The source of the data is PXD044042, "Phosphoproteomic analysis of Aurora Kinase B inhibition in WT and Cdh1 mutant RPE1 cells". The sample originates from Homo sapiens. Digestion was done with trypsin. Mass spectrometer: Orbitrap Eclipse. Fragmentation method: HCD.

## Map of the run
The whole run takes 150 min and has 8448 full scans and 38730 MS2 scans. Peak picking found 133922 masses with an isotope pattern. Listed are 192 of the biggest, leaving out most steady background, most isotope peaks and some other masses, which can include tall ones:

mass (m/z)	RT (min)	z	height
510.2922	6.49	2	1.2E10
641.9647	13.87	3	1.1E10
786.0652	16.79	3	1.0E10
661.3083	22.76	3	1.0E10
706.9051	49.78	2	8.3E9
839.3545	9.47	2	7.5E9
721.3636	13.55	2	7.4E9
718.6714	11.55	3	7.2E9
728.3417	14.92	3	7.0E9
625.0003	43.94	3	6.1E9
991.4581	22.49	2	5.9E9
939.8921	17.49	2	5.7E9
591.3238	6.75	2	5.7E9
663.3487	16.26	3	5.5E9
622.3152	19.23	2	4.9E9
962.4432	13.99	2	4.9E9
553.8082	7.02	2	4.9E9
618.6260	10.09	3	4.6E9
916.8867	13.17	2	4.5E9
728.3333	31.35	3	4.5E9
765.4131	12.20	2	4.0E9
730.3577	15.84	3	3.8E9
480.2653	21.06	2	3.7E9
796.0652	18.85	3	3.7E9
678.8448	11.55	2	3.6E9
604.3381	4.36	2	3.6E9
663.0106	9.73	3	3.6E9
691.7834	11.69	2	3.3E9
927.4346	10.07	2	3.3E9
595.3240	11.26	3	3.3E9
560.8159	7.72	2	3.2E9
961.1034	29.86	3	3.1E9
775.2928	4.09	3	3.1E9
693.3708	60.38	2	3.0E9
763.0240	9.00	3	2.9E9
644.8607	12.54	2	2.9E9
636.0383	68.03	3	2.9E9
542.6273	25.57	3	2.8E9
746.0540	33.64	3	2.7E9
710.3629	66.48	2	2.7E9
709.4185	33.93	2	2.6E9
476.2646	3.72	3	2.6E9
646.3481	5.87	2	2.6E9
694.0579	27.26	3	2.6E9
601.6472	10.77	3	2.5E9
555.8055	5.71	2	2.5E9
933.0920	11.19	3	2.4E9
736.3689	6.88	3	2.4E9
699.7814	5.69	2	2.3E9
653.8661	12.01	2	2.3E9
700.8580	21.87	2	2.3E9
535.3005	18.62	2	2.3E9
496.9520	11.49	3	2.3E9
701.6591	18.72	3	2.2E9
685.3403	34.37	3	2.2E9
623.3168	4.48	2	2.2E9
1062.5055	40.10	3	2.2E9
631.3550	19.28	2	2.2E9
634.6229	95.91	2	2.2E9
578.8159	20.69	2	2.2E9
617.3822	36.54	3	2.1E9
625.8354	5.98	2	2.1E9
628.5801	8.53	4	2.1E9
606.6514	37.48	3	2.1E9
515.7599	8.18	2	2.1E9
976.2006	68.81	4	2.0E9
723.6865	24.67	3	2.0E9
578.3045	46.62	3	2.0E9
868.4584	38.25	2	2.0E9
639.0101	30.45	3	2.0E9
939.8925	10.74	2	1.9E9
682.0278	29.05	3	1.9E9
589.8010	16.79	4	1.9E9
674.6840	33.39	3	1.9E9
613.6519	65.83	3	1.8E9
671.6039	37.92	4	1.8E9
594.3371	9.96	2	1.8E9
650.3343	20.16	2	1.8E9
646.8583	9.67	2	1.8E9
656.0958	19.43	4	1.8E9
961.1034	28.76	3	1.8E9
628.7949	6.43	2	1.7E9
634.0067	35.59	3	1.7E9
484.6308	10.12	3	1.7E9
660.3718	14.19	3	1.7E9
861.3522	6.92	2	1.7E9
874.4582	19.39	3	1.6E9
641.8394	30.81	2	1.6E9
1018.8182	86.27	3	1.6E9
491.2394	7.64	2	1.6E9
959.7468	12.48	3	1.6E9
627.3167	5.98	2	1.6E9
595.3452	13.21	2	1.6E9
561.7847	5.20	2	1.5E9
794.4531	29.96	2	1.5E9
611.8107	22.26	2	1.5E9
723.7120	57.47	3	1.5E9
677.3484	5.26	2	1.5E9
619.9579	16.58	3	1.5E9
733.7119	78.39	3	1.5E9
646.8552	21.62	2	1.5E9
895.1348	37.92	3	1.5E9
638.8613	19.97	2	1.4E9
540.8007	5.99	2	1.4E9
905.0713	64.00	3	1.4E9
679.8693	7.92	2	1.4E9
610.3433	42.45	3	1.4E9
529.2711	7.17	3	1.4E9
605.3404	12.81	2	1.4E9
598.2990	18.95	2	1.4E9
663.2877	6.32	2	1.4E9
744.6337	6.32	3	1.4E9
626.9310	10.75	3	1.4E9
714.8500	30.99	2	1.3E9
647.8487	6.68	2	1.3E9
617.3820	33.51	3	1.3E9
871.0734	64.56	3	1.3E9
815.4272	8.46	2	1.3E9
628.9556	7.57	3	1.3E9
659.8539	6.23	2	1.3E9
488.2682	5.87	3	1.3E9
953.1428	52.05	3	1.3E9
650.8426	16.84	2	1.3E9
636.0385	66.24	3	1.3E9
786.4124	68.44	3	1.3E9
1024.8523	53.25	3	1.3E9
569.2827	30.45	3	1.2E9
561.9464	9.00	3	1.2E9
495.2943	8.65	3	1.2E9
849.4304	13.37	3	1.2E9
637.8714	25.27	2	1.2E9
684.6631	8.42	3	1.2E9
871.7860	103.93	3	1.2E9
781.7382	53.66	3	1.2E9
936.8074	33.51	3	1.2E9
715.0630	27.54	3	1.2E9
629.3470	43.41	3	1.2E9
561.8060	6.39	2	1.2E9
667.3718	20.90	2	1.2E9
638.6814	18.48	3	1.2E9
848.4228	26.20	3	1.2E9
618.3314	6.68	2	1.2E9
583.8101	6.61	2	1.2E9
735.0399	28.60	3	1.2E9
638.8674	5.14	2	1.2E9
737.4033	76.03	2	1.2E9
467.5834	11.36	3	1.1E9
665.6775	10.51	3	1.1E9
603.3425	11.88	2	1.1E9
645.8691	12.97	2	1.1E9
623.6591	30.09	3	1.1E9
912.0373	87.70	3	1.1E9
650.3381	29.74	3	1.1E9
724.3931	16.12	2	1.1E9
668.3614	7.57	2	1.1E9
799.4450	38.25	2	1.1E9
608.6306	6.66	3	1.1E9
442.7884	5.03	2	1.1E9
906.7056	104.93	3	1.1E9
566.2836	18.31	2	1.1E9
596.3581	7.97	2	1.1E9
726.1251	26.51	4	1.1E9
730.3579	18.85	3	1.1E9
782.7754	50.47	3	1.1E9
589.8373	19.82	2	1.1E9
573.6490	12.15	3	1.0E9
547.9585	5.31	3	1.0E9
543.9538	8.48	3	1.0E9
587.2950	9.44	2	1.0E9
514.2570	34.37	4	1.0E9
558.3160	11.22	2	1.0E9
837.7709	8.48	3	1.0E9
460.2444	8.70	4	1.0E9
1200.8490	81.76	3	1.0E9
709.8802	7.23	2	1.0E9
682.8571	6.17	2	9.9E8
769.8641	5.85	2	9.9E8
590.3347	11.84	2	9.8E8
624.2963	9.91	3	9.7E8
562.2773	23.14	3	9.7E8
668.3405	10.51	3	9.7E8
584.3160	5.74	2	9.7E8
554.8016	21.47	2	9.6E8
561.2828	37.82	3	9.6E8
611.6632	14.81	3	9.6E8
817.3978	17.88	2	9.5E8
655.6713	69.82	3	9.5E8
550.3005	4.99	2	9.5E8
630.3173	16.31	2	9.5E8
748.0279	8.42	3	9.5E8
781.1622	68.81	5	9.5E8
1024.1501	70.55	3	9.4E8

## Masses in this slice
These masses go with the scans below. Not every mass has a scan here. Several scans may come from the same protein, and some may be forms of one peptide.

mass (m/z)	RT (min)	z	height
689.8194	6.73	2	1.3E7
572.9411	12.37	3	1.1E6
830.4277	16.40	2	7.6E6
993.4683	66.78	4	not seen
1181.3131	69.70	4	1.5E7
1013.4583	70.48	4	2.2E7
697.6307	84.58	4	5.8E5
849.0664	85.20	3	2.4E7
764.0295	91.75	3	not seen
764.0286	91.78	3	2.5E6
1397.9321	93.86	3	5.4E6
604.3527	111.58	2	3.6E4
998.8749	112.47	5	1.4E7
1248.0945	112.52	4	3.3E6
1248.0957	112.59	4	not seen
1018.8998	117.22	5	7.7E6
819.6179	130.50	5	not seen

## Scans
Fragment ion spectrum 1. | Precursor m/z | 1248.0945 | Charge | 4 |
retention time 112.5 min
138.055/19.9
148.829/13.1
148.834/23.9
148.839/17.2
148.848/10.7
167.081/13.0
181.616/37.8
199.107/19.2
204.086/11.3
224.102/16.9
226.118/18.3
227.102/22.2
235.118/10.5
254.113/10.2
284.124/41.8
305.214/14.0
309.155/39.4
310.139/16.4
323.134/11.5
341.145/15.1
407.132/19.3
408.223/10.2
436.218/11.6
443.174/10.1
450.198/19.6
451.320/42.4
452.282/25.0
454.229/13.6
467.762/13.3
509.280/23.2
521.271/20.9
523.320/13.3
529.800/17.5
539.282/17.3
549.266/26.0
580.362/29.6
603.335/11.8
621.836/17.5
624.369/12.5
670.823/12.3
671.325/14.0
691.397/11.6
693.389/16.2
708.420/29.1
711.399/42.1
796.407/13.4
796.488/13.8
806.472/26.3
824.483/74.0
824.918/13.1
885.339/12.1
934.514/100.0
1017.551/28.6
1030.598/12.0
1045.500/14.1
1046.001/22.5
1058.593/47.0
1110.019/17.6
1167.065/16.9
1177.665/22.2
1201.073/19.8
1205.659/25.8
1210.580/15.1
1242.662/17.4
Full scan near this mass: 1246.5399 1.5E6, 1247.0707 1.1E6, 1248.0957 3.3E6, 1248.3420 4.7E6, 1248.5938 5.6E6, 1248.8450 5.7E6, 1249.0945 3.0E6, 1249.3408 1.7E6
Top candidate: [+304.2071]-FATSLPHFPGC[+57.0215]AGPTEDELS[+79.9663]LPEGPSVPSSSLPQT[+79.9663]PEQEK[+304.2071] (prob. 0.30); [+304.2071]-FATSLPHFPGC[+57.0215]AGPTEDELSLPEGPS[+79.9663]VPSSSLPQT[+79.9663]PEQEK[+304.2071] (prob. 0.15); [+304.2071]-FATSLPHFPGC[+57.0215]AGPTEDELSLPEGPSVPS[+79.9663]SSLPQT[+79.9663]PEQEK[+304.2071] (prob. 0.15); [+304.2071]-FATSLPHFPGC[+57.0215]AGPTEDELSLPEGPSVPSS[+79.9663]SLPQT[+79.9663]PEQEK[+304.2071] (prob. 0.15); other (prob. 0.25)
Same sequence; the site is what is uncertain.
Protein: WD repeat-containing protein 62 (WDR62, O43379), if the peptide is right
Explained peaks (top candidate): {"internal PT": 199.107, "internal PQ": 226.118, "internal PE": 227.102, "internal PH": 235.118, "internal PEG": 284.124, "tag ion": 305.214, "internal PQT[+79.9663]": 407.132, "internal PTED": 443.174, "y1": 451.320, "b1": 452.282, "y5++": 467.762, "y6-H3PO4++": 509.280, "b2": 523.320, "b7++": 529.800, "y6-H2O++": 549.266, "y2": 580.362, "b8++": 603.335, "y8-H3PO4++": 621.836, "b3": 624.369, "y8++": 670.823, "y8++ isotope": 671.325, "y3-NH3": 691.397, "b4-H2O": 693.389, "y3": 708.420, "b4": 711.399, "a5": 796.488, "b5-H2O": 806.472, "b5": 824.483, "y5": 934.514, "y6-H3PO4": 1017.551, "a7": 1030.598, "b17++": 1045.500, "b17++ isotope": 1046.001, "b7": 1058.593, "b18++": 1110.019, "a8": 1177.665, "b20-H3PO4++": 1201.073, "b8": 1205.659, "y8-H3PO4": 1242.662}

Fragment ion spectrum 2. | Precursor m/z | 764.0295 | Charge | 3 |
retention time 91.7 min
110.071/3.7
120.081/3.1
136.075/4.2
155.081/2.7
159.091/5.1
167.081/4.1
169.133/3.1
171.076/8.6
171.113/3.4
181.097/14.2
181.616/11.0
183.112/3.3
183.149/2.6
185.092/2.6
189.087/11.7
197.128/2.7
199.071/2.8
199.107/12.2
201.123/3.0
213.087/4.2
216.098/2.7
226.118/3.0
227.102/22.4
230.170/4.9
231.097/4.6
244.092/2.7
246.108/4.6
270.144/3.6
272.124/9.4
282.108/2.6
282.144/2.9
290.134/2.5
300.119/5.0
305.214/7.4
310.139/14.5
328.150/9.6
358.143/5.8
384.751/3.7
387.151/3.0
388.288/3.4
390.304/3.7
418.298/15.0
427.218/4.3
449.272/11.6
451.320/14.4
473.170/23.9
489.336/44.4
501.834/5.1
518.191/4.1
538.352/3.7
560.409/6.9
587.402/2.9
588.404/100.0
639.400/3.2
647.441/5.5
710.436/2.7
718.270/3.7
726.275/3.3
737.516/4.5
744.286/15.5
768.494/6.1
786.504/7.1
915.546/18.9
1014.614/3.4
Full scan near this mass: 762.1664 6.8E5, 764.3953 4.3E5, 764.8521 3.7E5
Top candidate: [+304.2071]-LAVPTEVSTEVPEMDTS[+79.9663]T (prob. 0.35); [+304.2071]-LAVPTEVS[+79.9663]TEVPEMDTST (prob. 0.20); [+304.2071]-LAVPTEVSTEVPEMDT[+79.9663]ST (prob. 0.20); [+304.2071]-LAVPTEVST[+79.9663]EVPEMDTST (prob. 0.10); other (prob. 0.15)
Same sequence; the site is what is uncertain.
Protein: Zinc finger protein 593 (ZNF593, O00488)
Explained peaks (top candidate): {"internal VP-CO": 169.133, "internal AV": 171.113, "internal PT-H2O": 181.097, "y2-H3PO4": 189.087, "internal VP": 197.128, "internal PT": 199.107, "internal TE-H2O": 213.087, "internal PE": 227.102, "internal TE": 231.097, "y3-H3PO4": 290.134, "tag ion": 305.214, "internal PTE-H2O": 310.139, "internal PTE": 328.150, "internal PEM": 358.143, "a1": 390.304, "b1": 418.298, "internal VPTE": 427.218, "internal PEMD": 473.170, "b2": 489.336, "a3": 560.409, "b3": 588.404, "b5-H2O": 768.494, "b5": 786.504, "b6": 915.546, "b7": 1014.614}

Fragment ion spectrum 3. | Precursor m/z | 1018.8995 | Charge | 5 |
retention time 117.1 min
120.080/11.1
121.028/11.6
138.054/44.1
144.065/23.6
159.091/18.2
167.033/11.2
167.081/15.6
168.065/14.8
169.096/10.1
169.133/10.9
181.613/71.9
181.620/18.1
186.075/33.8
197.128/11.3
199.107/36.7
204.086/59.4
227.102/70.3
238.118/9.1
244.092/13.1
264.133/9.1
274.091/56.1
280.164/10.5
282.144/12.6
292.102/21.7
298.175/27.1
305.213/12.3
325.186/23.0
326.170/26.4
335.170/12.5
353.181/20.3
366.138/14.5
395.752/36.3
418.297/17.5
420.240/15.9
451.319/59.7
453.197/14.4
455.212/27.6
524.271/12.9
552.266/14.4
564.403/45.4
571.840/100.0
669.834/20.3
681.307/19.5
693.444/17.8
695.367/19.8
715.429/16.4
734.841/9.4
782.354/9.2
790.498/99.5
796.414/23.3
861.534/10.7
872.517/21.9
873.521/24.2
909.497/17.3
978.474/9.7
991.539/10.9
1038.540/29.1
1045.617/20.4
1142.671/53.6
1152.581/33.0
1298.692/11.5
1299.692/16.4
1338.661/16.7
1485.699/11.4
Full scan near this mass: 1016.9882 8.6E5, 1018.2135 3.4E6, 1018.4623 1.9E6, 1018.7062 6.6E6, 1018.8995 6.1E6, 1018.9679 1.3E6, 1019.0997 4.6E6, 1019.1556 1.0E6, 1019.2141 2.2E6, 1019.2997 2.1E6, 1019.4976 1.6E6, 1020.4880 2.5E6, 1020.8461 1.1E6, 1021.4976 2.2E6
Top candidate: no peptide assigned

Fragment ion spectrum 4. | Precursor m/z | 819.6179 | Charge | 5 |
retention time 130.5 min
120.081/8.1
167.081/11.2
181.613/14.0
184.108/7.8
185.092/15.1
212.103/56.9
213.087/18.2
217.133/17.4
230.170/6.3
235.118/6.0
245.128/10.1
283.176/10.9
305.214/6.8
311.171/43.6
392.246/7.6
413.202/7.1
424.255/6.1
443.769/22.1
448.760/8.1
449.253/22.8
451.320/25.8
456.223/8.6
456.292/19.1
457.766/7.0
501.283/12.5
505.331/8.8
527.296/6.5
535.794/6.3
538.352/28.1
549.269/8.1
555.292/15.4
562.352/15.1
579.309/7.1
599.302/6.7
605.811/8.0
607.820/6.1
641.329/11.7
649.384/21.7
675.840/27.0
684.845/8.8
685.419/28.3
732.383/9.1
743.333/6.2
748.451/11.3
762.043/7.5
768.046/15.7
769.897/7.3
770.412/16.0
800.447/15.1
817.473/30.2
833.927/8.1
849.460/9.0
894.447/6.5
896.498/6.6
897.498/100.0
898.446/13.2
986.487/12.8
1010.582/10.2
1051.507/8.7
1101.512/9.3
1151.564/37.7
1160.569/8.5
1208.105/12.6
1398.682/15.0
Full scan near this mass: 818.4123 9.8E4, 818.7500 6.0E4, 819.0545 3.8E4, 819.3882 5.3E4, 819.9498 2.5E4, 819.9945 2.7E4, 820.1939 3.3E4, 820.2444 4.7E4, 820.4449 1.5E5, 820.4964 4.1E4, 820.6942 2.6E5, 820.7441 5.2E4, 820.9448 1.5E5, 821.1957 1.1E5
Top candidate: [+304.2071]-RPSS[+79.9663]VGELASLGQELQAITTATTPSLDSEGQEPALR (prob. 0.55); [+304.2071]-RPS[+79.9663]SVGELASLGQELQAITTATTPSLDSEGQEPALR (prob. 0.35)
Same sequence; the site is what is uncertain.
Protein: WD repeat-containing protein 62 (WDR62, O43379)
Explained peaks (top candidate): {"tag ion": 305.214, "internal PSLD": 413.202, "y4": 456.292, "b7++": 549.269, "b8++": 605.811, "b9++": 641.329, "b10-H2O++": 675.840, "b10++": 684.845, "b11-H2O++": 732.383, "b12++": 769.897, "y7": 770.412, "b13++": 833.927, "b14-H3PO4++": 849.460, "b5-NH3": 894.447, "b14++": 898.446, "y9": 986.487, "y10": 1101.512, "y13": 1398.682}

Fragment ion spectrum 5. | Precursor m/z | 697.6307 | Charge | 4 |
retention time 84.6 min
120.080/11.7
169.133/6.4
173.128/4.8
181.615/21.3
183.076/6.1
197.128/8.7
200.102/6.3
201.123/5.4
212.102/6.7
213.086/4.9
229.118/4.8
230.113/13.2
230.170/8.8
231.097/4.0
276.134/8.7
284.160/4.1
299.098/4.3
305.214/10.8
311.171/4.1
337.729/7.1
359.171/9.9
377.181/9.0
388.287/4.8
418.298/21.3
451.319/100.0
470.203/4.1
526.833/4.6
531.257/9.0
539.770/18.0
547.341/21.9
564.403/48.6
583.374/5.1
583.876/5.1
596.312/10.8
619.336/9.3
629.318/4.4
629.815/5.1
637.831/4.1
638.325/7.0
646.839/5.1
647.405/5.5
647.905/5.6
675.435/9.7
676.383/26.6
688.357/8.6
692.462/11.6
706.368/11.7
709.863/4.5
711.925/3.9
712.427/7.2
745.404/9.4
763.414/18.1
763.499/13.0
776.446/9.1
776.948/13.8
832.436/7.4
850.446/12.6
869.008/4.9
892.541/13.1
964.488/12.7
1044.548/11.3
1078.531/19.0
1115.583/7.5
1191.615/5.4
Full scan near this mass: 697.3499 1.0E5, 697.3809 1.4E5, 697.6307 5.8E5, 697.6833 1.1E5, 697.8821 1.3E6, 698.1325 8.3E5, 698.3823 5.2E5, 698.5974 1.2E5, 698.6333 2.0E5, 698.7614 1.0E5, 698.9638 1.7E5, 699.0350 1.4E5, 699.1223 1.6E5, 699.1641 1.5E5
Top candidate: [+304.2071]-LEESSNNLTQFQTVEAQLK[+304.2071] (prob. 0.99)
Protein: Dystonin (DST, Q03001)
Explained peaks: {"immonium F": 120.080, "internal TV-CO": 173.128, "internal AQ": 200.102, "internal TV": 201.123, "internal TQ-H2O": 212.102, "internal VE": 229.118, "internal TQ": 230.113, "internal QF": 276.134, "tag ion": 305.214, "internal TQF-H2O": 359.171, "internal TQF": 377.181, "b1": 418.298, "y1": 451.319, "b2": 547.341, "y2": 564.403, "y3-NH3": 675.435, "b3": 676.383, "y3": 692.462, "b4-H2O": 745.404, "b4": 763.414, "y4": 763.499, "b5-H2O": 832.436, "b5": 850.446, "y5": 892.541, "b6": 964.488, "b7": 1078.531, "b8": 1191.615}

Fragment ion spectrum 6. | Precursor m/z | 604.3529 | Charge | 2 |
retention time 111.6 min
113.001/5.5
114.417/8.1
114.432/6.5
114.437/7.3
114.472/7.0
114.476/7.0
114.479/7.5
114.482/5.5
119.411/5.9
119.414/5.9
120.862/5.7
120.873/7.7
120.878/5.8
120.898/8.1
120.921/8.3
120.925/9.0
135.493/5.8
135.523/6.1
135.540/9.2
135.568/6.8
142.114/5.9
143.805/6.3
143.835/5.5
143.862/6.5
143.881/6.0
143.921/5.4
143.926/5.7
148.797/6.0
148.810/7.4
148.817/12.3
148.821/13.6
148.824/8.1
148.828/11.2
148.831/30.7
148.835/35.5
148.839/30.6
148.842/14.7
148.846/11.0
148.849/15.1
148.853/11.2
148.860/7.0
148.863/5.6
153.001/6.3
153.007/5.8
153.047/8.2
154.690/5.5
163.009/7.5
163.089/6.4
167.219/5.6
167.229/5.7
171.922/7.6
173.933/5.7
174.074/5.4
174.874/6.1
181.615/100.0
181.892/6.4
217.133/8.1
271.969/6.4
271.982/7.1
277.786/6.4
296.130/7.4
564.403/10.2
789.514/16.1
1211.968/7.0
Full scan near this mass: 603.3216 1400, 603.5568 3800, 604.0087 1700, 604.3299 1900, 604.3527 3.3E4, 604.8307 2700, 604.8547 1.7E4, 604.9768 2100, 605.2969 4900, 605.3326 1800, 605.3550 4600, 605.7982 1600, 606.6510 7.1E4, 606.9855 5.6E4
Top candidate: unassigned

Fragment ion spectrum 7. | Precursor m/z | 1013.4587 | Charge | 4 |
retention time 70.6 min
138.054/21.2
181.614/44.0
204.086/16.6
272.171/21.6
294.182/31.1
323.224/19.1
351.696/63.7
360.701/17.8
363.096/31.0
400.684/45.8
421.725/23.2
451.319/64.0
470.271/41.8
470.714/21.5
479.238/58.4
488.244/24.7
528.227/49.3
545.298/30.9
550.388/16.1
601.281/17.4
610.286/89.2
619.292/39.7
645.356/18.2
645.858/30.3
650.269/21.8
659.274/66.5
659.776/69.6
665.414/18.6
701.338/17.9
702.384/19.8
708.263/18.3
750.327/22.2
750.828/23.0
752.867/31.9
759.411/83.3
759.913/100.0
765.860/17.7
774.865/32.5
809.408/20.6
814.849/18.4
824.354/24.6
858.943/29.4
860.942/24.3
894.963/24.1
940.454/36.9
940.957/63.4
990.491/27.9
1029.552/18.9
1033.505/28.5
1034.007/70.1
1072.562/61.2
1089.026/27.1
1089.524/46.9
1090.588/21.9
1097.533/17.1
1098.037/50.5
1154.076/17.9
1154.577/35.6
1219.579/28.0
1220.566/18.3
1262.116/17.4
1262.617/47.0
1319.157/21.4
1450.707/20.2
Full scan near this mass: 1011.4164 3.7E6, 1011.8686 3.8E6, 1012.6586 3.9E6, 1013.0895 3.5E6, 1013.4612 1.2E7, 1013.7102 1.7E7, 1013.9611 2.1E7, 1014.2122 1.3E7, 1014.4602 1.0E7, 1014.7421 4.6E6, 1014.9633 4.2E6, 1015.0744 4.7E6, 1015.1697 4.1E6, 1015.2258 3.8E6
Top candidate: [+304.2071]-RGS[+79.9663]DAS[+79.9663]DFDISEIQSVC[+57.0215]SDVETVPQTHRPTPR (prob. 0.90)
Protein: Dystonin (DST, Q03001)
Explained peaks: {"y2": 272.171, "b3-H3PO4++": 294.182, "b4-H3PO4++": 351.696, "internal C[+57.0215]SD": 363.096, "b4++": 400.684, "y4": 470.271, "b6-H3PO4++": 470.714, "b7-H3PO4++": 528.227, "y9++": 545.298, "y11++": 645.356, "b9-H3PO4++": 659.274, "b9-H3PO4++ isotope": 659.776, "b4-H3PO4": 702.384, "b9++": 708.263, "y13++": 759.411, "y13++ isotope": 759.913, "y16++": 940.454, "y16++ isotope": 940.957, "y18++": 1033.505, "y9-NH3": 1072.562, "y19-NH3++": 1089.026, "y19-NH3++ isotope": 1089.524, "y19++": 1097.533, "y20++": 1154.076, "y20++ isotope": 1154.577, "y22++": 1262.116, "y22++ isotope": 1262.617}

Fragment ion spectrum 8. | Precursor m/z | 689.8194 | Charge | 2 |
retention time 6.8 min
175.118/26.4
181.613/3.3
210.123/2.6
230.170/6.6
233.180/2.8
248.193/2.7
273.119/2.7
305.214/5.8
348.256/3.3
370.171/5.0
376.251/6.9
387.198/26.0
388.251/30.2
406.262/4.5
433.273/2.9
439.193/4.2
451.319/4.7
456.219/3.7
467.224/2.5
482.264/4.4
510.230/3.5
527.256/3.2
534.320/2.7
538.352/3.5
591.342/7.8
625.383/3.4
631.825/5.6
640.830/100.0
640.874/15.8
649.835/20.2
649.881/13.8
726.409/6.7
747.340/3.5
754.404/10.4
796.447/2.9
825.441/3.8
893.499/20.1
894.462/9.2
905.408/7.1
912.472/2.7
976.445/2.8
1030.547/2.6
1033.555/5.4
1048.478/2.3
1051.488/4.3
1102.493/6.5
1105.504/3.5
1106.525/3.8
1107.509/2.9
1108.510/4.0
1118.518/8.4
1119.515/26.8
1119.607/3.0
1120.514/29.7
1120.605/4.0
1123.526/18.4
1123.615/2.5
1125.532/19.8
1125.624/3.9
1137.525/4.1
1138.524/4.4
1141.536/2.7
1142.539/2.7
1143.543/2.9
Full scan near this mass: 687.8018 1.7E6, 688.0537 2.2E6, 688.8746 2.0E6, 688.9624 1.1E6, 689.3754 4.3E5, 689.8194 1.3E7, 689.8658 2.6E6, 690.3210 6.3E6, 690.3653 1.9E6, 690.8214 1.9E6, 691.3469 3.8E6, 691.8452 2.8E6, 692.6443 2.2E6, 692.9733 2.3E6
Top candidate: [+304.2071]-AGTGYAS[+79.9663]PDR (prob. 0.99)
Protein: WD repeat-containing protein 62 (WDR62, O43379)
Explained peaks: {"y1": 175.118, "y2-NH3": 273.119, "tag ion": 305.214, "a1": 348.256, "y3-NH3": 370.171, "b1": 376.251, "y3": 387.198, "b2": 433.273, "y4-H3PO4": 456.219, "y5-H3PO4": 527.256, "b3": 534.320, "b4": 591.342, "precursor-H3PO4++": 640.830, "a5": 726.409, "y7-H3PO4": 747.340, "b5": 754.404, "b6": 825.441, "b7-H3PO4": 894.462, "y9-H3PO4": 905.408}

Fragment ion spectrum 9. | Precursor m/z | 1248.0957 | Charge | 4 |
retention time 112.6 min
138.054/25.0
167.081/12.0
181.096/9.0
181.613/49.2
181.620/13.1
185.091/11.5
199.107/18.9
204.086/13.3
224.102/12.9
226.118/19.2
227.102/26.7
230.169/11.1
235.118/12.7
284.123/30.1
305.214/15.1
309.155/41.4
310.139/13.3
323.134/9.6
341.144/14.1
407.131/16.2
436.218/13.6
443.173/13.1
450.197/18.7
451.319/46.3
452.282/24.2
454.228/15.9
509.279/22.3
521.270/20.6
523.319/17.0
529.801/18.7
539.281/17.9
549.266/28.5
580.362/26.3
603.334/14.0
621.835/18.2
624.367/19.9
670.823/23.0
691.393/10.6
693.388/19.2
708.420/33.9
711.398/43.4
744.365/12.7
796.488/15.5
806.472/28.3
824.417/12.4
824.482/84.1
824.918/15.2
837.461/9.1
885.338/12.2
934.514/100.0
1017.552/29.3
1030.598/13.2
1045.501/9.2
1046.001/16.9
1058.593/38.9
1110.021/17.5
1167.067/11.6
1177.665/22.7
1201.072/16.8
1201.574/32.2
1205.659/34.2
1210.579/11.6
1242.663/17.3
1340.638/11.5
Top candidate: [+304.2071]-FATSLPHFPGC[+57.0215]AGPTEDELS[+79.9663]LPEGPSVPSSSLPQT[+79.9663]PEQEK[+304.2071] (prob. 0.30); [+304.2071]-FATSLPHFPGC[+57.0215]AGPTEDELSLPEGPSVPS[+79.9663]SSLPQT[+79.9663]PEQEK[+304.2071] (prob. 0.15); [+304.2071]-FATSLPHFPGC[+57.0215]AGPTEDELSLPEGPS[+79.9663]VPSSSLPQT[+79.9663]PEQEK[+304.2071] (prob. 0.15); [+304.2071]-FATSLPHFPGC[+57.0215]AGPTEDELSLPEGPSVPSS[+79.9663]SLPQT[+79.9663]PEQEK[+304.2071] (prob. 0.15); other (prob. 0.25)
Same sequence; the site is what is uncertain.
Protein: WD repeat-containing protein 62 (WDR62, O43379), if the peptide is right
Explained peaks (top candidate): {"internal PS-H2O": 167.081, "internal PT-H2O": 181.096, "internal PS": 185.091, "internal PT": 199.107, "internal PQ": 226.118, "internal PE": 227.102, "internal PH": 235.118, "internal PEG": 284.123, "tag ion": 305.214, "internal PQT[+79.9663]": 407.131, "internal PTED": 443.173, "y1": 451.319, "b1": 452.282, "y6-H3PO4++": 509.279, "b2": 523.319, "b7++": 529.801, "y6-H2O++": 549.266, "y2": 580.362, "b8++": 603.334, "y8-H3PO4++": 621.835, "b3": 624.367, "y8++": 670.823, "y3-NH3": 691.393, "b4-H2O": 693.388, "y3": 708.420, "b4": 711.398, "a5": 796.488, "b5-H2O": 806.472, "b13++": 824.417, "b5": 824.482, "b13++ isotope": 824.918, "y4": 837.461, "y5": 934.514, "y6-H3PO4": 1017.552, "a7": 1030.598, "b17++": 1045.501, "b17++ isotope": 1046.001, "b7": 1058.593, "b18++": 1110.021, "a8": 1177.665, "b20-H3PO4++": 1201.072, "b20-H3PO4++ isotope": 1201.574, "b8": 1205.659, "y8-H3PO4": 1242.663, "y8": 1340.638}

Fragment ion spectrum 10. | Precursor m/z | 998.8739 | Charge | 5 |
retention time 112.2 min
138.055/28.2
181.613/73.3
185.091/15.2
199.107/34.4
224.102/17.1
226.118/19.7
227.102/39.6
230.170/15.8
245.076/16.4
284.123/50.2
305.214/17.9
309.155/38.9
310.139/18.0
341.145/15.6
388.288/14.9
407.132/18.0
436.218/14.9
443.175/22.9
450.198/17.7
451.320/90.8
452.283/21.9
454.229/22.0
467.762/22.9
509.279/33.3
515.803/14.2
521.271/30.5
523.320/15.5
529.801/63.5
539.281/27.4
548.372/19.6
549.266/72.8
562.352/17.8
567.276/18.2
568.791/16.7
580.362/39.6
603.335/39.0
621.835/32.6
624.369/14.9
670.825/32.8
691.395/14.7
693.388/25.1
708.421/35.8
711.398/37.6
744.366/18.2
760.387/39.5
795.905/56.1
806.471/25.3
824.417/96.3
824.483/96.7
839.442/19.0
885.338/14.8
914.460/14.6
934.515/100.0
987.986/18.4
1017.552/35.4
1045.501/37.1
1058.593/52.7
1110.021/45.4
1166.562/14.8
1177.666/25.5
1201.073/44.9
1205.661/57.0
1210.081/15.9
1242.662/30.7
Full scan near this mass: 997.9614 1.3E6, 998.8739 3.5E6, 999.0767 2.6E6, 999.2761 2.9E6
Top candidate: [+304.2071]-FATSLPHFPGC[+57.0215]AGPTEDELSLPEGPS[+79.9663]VPSSSLPQT[+79.9663]PEQEK[+304.2071] isolated at M+1 (prob. 0.25); [+304.2071]-FATSLPHFPGC[+57.0215]AGPTEDELSLPEGPSVPS[+79.9663]SSLPQT[+79.9663]PEQEK[+304.2071] isolated at M+1 (prob. 0.25); [+304.2071]-FATSLPHFPGC[+57.0215]AGPTEDELSLPEGPSVPSS[+79.9663]SLPQT[+79.9663]PEQEK[+304.2071] isolated at M+1 (prob. 0.25); [+304.2071]-FATSLPHFPGC[+57.0215]AGPTEDELSLPEGPSVPSSS[+79.9663]LPQT[+79.9663]PEQEK[+304.2071] isolated at M+1 (prob. 0.15)
Same sequence; the site is what is uncertain.
Protein: WD repeat-containing protein 62 (WDR62, O43379)
Explained peaks (top candidate): {"internal PS": 185.091, "internal PT": 199.107, "internal PQ": 226.118, "internal PE": 227.102, "internal ED": 245.076, "internal PEG": 284.123, "tag ion": 305.214, "internal PQT[+79.9663]": 407.132, "internal PTED": 443.175, "y1": 451.320, "b1": 452.283, "y5++": 467.762, "y6-H3PO4++": 509.279, "b2": 523.320, "b7++": 529.801, "y6-H2O++": 549.266, "y2-H2O": 562.352, "y2": 580.362, "b8++": 603.335, "y8-H3PO4++": 621.835, "b3": 624.369, "y8++": 670.825, "y3-NH3": 691.395, "b4-H2O": 693.388, "y3": 708.421, "b4": 711.398, "b11++": 760.387, "b12++": 795.905, "b5-H2O": 806.471, "b13++": 824.417, "b5": 824.483, "b15-H2O++": 914.460, "y5": 934.515, "b16++": 987.986, "y6-H3PO4": 1017.552, "b17++": 1045.501, "b7": 1058.593, "b18++": 1110.021, "b19++": 1166.562, "a8": 1177.666, "b20-H2O++": 1201.073, "b8": 1205.661, "b20++": 1210.081, "y8-H3PO4": 1242.662}

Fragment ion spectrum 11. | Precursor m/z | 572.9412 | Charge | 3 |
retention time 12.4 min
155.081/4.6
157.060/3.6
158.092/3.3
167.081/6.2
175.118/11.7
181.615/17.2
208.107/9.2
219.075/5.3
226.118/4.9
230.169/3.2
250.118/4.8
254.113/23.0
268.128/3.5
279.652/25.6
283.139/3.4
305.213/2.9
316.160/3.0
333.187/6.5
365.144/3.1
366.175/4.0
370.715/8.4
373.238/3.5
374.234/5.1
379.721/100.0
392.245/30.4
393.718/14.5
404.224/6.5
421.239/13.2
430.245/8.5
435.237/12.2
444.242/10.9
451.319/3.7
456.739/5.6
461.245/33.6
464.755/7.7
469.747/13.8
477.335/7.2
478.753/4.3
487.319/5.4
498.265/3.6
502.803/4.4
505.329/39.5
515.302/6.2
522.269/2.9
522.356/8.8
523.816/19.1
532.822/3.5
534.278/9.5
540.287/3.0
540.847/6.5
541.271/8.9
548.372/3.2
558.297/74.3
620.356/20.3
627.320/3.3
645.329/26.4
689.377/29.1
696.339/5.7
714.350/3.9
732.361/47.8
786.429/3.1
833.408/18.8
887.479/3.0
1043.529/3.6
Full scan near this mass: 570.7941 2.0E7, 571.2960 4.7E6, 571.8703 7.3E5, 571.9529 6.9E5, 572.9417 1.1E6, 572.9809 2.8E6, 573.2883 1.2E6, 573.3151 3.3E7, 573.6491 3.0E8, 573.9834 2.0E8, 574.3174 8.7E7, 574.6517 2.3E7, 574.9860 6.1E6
Top candidate: [+304.2071]-SLDS[+79.9663]PTSSPGAGTR (prob. 0.99)
Protein: GEM-interacting protein (GMIP, Q9P107)
Explained peaks: {"internal PG": 155.081, "y1-NH3": 158.092, "y1": 175.118, "internal PGA": 226.118, "y6++": 279.652, "internal PGAG": 283.139, "tag ion": 305.213, "y3-NH3": 316.160, "y3": 333.187, "b1": 392.245, "y4": 404.224, "y5": 461.245, "a2": 477.335, "b2-H2O": 487.319, "b2": 505.329, "precursor-H3PO4+++": 540.287, "y6-NH3": 541.271, "y6": 558.297, "b3": 620.356, "y7-H2O": 627.320, "y7": 645.329, "b4-H3PO4": 689.377, "y8-H2O": 714.350, "y8": 732.361, "b5-H3PO4": 786.429, "y9": 833.408, "b6-H3PO4": 887.479}

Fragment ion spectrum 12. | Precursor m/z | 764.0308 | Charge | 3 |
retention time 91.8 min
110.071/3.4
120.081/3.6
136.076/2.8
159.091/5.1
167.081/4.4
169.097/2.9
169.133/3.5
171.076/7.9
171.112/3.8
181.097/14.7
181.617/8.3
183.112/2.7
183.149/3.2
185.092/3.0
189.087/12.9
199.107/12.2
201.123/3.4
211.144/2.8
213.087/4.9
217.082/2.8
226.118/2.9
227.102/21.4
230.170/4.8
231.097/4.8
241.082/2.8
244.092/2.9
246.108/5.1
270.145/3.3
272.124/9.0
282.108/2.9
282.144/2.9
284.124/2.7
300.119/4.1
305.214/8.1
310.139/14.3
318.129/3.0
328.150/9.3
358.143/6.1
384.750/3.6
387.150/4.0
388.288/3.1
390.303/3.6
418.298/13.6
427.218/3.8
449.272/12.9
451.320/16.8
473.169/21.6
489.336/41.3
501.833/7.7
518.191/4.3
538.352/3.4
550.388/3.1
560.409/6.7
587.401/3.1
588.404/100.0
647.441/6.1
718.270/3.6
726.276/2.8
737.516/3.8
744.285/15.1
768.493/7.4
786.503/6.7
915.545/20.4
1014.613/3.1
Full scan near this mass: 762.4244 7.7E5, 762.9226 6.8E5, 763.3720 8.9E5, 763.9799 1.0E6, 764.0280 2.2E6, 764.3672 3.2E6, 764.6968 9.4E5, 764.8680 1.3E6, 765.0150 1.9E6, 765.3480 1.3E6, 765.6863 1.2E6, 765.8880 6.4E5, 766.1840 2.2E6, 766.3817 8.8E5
Top candidate: [+304.2071]-LAVPTEVSTEVPEMDTS[+79.9663]T (prob. 0.45); [+304.2071]-LAVPTEVSTEVPEMDT[+79.9663]ST (prob. 0.15); [+304.2071]-LAVPTEVS[+79.9663]TEVPEMDTST (prob. 0.10); [+304.2071]-LAVPTEVSTEVPEMDTST[+79.9663] (prob. 0.10); other (prob. 0.20)
Same sequence; the site is what is uncertain.
Protein: Zinc finger protein 593 (ZNF593, O00488)
Explained peaks (top candidate): {"y2-H3PO4": 189.087, "internal STE-H2O": 300.119, "tag ion": 305.214, "internal PTE-H2O": 310.139, "internal STE": 318.129, "internal PTE": 328.150, "internal PEM": 358.143, "a1": 390.303, "b1": 418.298, "internal VPTE": 427.218, "internal PEMD": 473.169, "b2": 489.336, "a3": 560.409, "b3": 588.404, "b5-H2O": 768.493, "b5": 786.503, "b6": 915.545, "b7": 1014.613}

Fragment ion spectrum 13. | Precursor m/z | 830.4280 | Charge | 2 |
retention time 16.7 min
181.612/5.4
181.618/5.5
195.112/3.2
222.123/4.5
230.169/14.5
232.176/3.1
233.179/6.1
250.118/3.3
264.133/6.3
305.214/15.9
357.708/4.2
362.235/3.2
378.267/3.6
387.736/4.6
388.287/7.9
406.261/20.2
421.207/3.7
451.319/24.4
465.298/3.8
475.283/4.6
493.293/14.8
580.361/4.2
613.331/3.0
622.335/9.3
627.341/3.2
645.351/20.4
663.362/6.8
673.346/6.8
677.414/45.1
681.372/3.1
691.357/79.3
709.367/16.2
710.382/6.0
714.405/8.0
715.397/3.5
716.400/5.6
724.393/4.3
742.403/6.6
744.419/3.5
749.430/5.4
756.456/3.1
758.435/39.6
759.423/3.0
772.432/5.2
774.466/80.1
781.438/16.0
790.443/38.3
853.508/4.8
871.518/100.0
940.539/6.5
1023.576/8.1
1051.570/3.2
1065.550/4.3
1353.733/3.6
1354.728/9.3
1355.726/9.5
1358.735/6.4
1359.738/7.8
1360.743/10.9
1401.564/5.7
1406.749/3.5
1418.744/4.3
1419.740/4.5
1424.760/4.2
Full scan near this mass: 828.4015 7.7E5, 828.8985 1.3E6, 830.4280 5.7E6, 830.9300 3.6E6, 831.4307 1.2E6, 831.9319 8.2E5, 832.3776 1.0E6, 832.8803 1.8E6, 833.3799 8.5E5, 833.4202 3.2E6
Top candidate: not identified

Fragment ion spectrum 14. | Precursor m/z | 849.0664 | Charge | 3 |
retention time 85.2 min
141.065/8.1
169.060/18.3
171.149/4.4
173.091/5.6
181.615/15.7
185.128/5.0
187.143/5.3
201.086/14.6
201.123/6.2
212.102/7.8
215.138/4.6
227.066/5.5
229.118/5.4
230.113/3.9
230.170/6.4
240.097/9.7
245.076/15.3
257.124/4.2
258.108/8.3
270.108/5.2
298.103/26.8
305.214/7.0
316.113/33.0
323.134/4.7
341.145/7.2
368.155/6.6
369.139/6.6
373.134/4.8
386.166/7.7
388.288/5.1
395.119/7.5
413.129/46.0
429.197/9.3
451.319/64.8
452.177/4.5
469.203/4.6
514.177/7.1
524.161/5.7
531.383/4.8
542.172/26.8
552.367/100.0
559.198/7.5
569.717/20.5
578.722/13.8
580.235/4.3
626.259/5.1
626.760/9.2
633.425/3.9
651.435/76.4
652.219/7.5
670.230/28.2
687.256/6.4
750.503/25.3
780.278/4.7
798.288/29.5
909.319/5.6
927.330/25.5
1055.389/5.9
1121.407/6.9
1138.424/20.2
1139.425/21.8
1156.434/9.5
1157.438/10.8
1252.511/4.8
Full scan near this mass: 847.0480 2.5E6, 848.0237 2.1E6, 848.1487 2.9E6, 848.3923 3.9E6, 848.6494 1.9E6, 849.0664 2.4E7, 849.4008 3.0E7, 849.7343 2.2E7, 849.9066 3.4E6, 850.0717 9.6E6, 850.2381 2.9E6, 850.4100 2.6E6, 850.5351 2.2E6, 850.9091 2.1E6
Top candidate: [+42.0106]-S[+79.9663]GEDEQQEQTIAEDLVVTK[+304.2071] (prob. 0.99)
Protein: Proliferation-associated protein 2G4 (PA2G4, Q9UQ80)
Explained peaks: {"b2-H3PO4": 169.060, "internal AE-CO": 173.091, "internal IA": 185.128, "internal TI-CO": 187.143, "internal AE": 201.086, "internal VT": 201.123, "internal QT-H2O": 212.102, "internal TI": 215.138, "internal ED-H2O": 227.066, "internal DL": 229.118, "internal QT": 230.113, "internal EQ-H2O": 240.097, "internal ED": 245.076, "internal QQ": 257.124, "internal EQ": 258.108, "b3-H3PO4": 298.103, "tag ion": 305.214, "internal AED": 316.113, "internal EQQ-H2O": 368.155, "internal DEQ": 373.134, "internal EQQ": 386.166, "b4-H3PO4": 413.129, "internal IAED": 429.197, "y1": 451.319, "b5-H3PO4": 542.172, "y2": 552.367, "y3-H2O": 633.425, "y3": 651.435, "b6-H3PO4": 670.230, "y4": 750.503, "b7-H3PO4": 798.288, "b8-H3PO4": 927.330, "b9-H3PO4": 1055.389, "b10-H3PO4": 1156.434, "b10-H3PO4 isotope": 1157.438}

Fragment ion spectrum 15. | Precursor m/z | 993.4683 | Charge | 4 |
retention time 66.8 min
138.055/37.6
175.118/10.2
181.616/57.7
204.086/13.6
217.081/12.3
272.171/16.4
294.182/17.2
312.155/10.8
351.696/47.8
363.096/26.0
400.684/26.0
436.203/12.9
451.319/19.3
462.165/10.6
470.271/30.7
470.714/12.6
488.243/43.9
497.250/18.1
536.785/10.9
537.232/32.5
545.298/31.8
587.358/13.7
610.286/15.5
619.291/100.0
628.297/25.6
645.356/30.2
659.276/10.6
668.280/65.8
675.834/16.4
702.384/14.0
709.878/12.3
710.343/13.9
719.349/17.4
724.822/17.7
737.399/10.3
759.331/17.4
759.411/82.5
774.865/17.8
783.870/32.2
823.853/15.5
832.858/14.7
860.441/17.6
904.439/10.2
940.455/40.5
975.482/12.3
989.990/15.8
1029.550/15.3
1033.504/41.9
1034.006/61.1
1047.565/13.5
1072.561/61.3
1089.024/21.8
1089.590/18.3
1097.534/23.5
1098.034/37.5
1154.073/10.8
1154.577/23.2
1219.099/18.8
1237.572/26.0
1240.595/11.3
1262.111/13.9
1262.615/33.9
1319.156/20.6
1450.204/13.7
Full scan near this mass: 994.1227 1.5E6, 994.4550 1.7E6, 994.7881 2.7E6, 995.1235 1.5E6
Compared with scan 7, this peptide measures about 79.96 Da lighter. Shared peaks include scan 7's y9++, y11++, y13++, y16++, y18++, y19++, y20++ and y22++. Shifted by that mass, divided by the ion's charge: scan 7's b9++ to 668.280.
Top candidate: [+304.2071]-RGS[+79.9663]DASDFDISEIQSVC[+57.0215]SDVETVPQTHRPTPR (prob. 0.99)
Protein: Dystonin (DST, Q03001)
Explained peaks: {"y1": 175.118, "internal SE": 217.081, "y2": 272.171, "b3-H3PO4++": 294.182, "b4-H3PO4++": 351.696, "internal C[+57.0215]SD": 363.096, "b4++": 400.684, "b5++": 436.203, "internal VC[+57.0215]SD": 462.165, "y4": 470.271, "b6-H2O++": 470.714, "b7-H3PO4++": 488.243, "y9-NH3++": 536.785, "b7++": 537.232, "y9++": 545.298, "b3-H3PO4": 587.358, "b9-H3PO4++": 619.291, "y11++": 645.356, "b9-H2O++": 659.276, "b9++": 668.280, "b10-H3PO4++": 675.834, "b4-H3PO4": 702.384, "y12++": 709.878, "b11-H3PO4++": 719.349, "b10++": 724.822, "b11-H2O++": 759.331, "y13++": 759.411, "b12-H3PO4++": 783.870, "b12-H2O++": 823.853, "b12++": 832.858, "y15++": 860.441, "b14-H3PO4++": 904.439, "y16++": 940.455, "b7-H3PO4": 975.482, "y17++": 989.990, "y18++": 1033.504, "y18++ isotope": 1034.006, "y9-NH3": 1072.561, "y19-NH3++": 1089.024, "y9": 1089.590, "y19++": 1097.534, "y19++ isotope": 1098.034, "y20++": 1154.073, "y20++ isotope": 1154.577, "b9-H3PO4": 1237.572, "y22++": 1262.111, "y22++ isotope": 1262.615}

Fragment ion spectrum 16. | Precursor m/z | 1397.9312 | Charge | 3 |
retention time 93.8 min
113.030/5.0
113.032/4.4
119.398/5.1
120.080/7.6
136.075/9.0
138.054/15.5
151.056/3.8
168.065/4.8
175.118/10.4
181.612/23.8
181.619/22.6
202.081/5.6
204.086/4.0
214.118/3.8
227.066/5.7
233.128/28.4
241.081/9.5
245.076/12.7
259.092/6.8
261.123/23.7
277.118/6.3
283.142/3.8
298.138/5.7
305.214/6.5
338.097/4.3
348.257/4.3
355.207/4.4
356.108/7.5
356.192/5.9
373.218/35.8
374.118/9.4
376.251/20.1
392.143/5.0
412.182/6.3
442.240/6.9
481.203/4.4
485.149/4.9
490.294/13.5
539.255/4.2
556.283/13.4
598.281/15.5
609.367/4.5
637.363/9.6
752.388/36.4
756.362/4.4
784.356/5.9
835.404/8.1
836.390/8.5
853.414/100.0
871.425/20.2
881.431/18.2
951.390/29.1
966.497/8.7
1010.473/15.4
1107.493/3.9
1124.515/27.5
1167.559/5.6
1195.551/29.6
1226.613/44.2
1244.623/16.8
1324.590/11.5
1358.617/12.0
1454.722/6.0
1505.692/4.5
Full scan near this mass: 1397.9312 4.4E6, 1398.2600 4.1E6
Top candidate: unidentified

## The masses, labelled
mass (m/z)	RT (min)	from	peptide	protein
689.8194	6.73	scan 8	[+304.2071]-AGTGYAS[+79.9663]PDR	WDR62
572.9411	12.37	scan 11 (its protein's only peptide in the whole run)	[+304.2071]-SLDS[+79.9663]PTSSPGAGTR	GMIP (rests on one peptide)
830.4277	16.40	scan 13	unknown	-
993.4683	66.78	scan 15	[+304.2071]-RGS[+79.9663]DASDFDISEIQSVC[+57.0215]SDVETVPQTHRPTPR	DST
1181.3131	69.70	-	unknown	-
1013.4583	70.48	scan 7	[+304.2071]-RGS[+79.9663]DAS[+79.9663]DFDISEIQSVC[+57.0215]SDVETVPQTHRPTPR	DST
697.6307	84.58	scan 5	[+304.2071]-LEESSNNLTQFQTVEAQLK[+304.2071]	DST
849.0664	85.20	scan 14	[+42.0106]-S[+79.9663]GEDEQQEQTIAEDLVVTK[+304.2071]	PA2G4
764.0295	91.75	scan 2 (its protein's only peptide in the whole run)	[+304.2071]-LAVPTEVSTEVPEMDTS[+79.9663]T (site uncertain)	ZNF593 (rests on one peptide)
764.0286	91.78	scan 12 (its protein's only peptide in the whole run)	[+304.2071]-LAVPTEVSTEVPEMDTS[+79.9663]T (site uncertain)	ZNF593 (rests on one peptide)
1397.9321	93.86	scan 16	unknown	-
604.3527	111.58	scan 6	unknown	-
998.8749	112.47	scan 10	[+304.2071]-FATSLPHFPGC[+57.0215]AGPTEDELSLPEGPS[+79.9663]VPSSSLPQT[+79.9663]PEQEK[+304.2071] isolated at M+1 (site uncertain)	WDR62
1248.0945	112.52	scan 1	[+304.2071]-FATSLPHFPGC[+57.0215]AGPTEDELS[+79.9663]LPEGPSVPSSSLPQT[+79.9663]PEQEK[+304.2071] (only a guess)	WDR62, if the peptide is right
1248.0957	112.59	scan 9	[+304.2071]-FATSLPHFPGC[+57.0215]AGPTEDELS[+79.9663]LPEGPSVPSSSLPQT[+79.9663]PEQEK[+304.2071] (only a guess)	WDR62, if the peptide is right
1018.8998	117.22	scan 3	unknown	-
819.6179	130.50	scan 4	[+304.2071]-RPSS[+79.9663]VGELASLGQELQAITTATTPSLDSEGQEPALR (site uncertain)	WDR62

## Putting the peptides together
- Scans 4, 8 and 10: 3 peptides of WD repeat-containing protein 62 (WDR62, O43379). These scans cover residues 1019-1058, 1138-1147 and 1246-1281 of its 1518 residues. Scans 1 and 9 may belong here too.
- Scans 5, 7 and 15: 2 peptides of Dystonin (DST, Q03001). These scans cover residues 4620-4638 and 7508-7539 of its 7570 residues.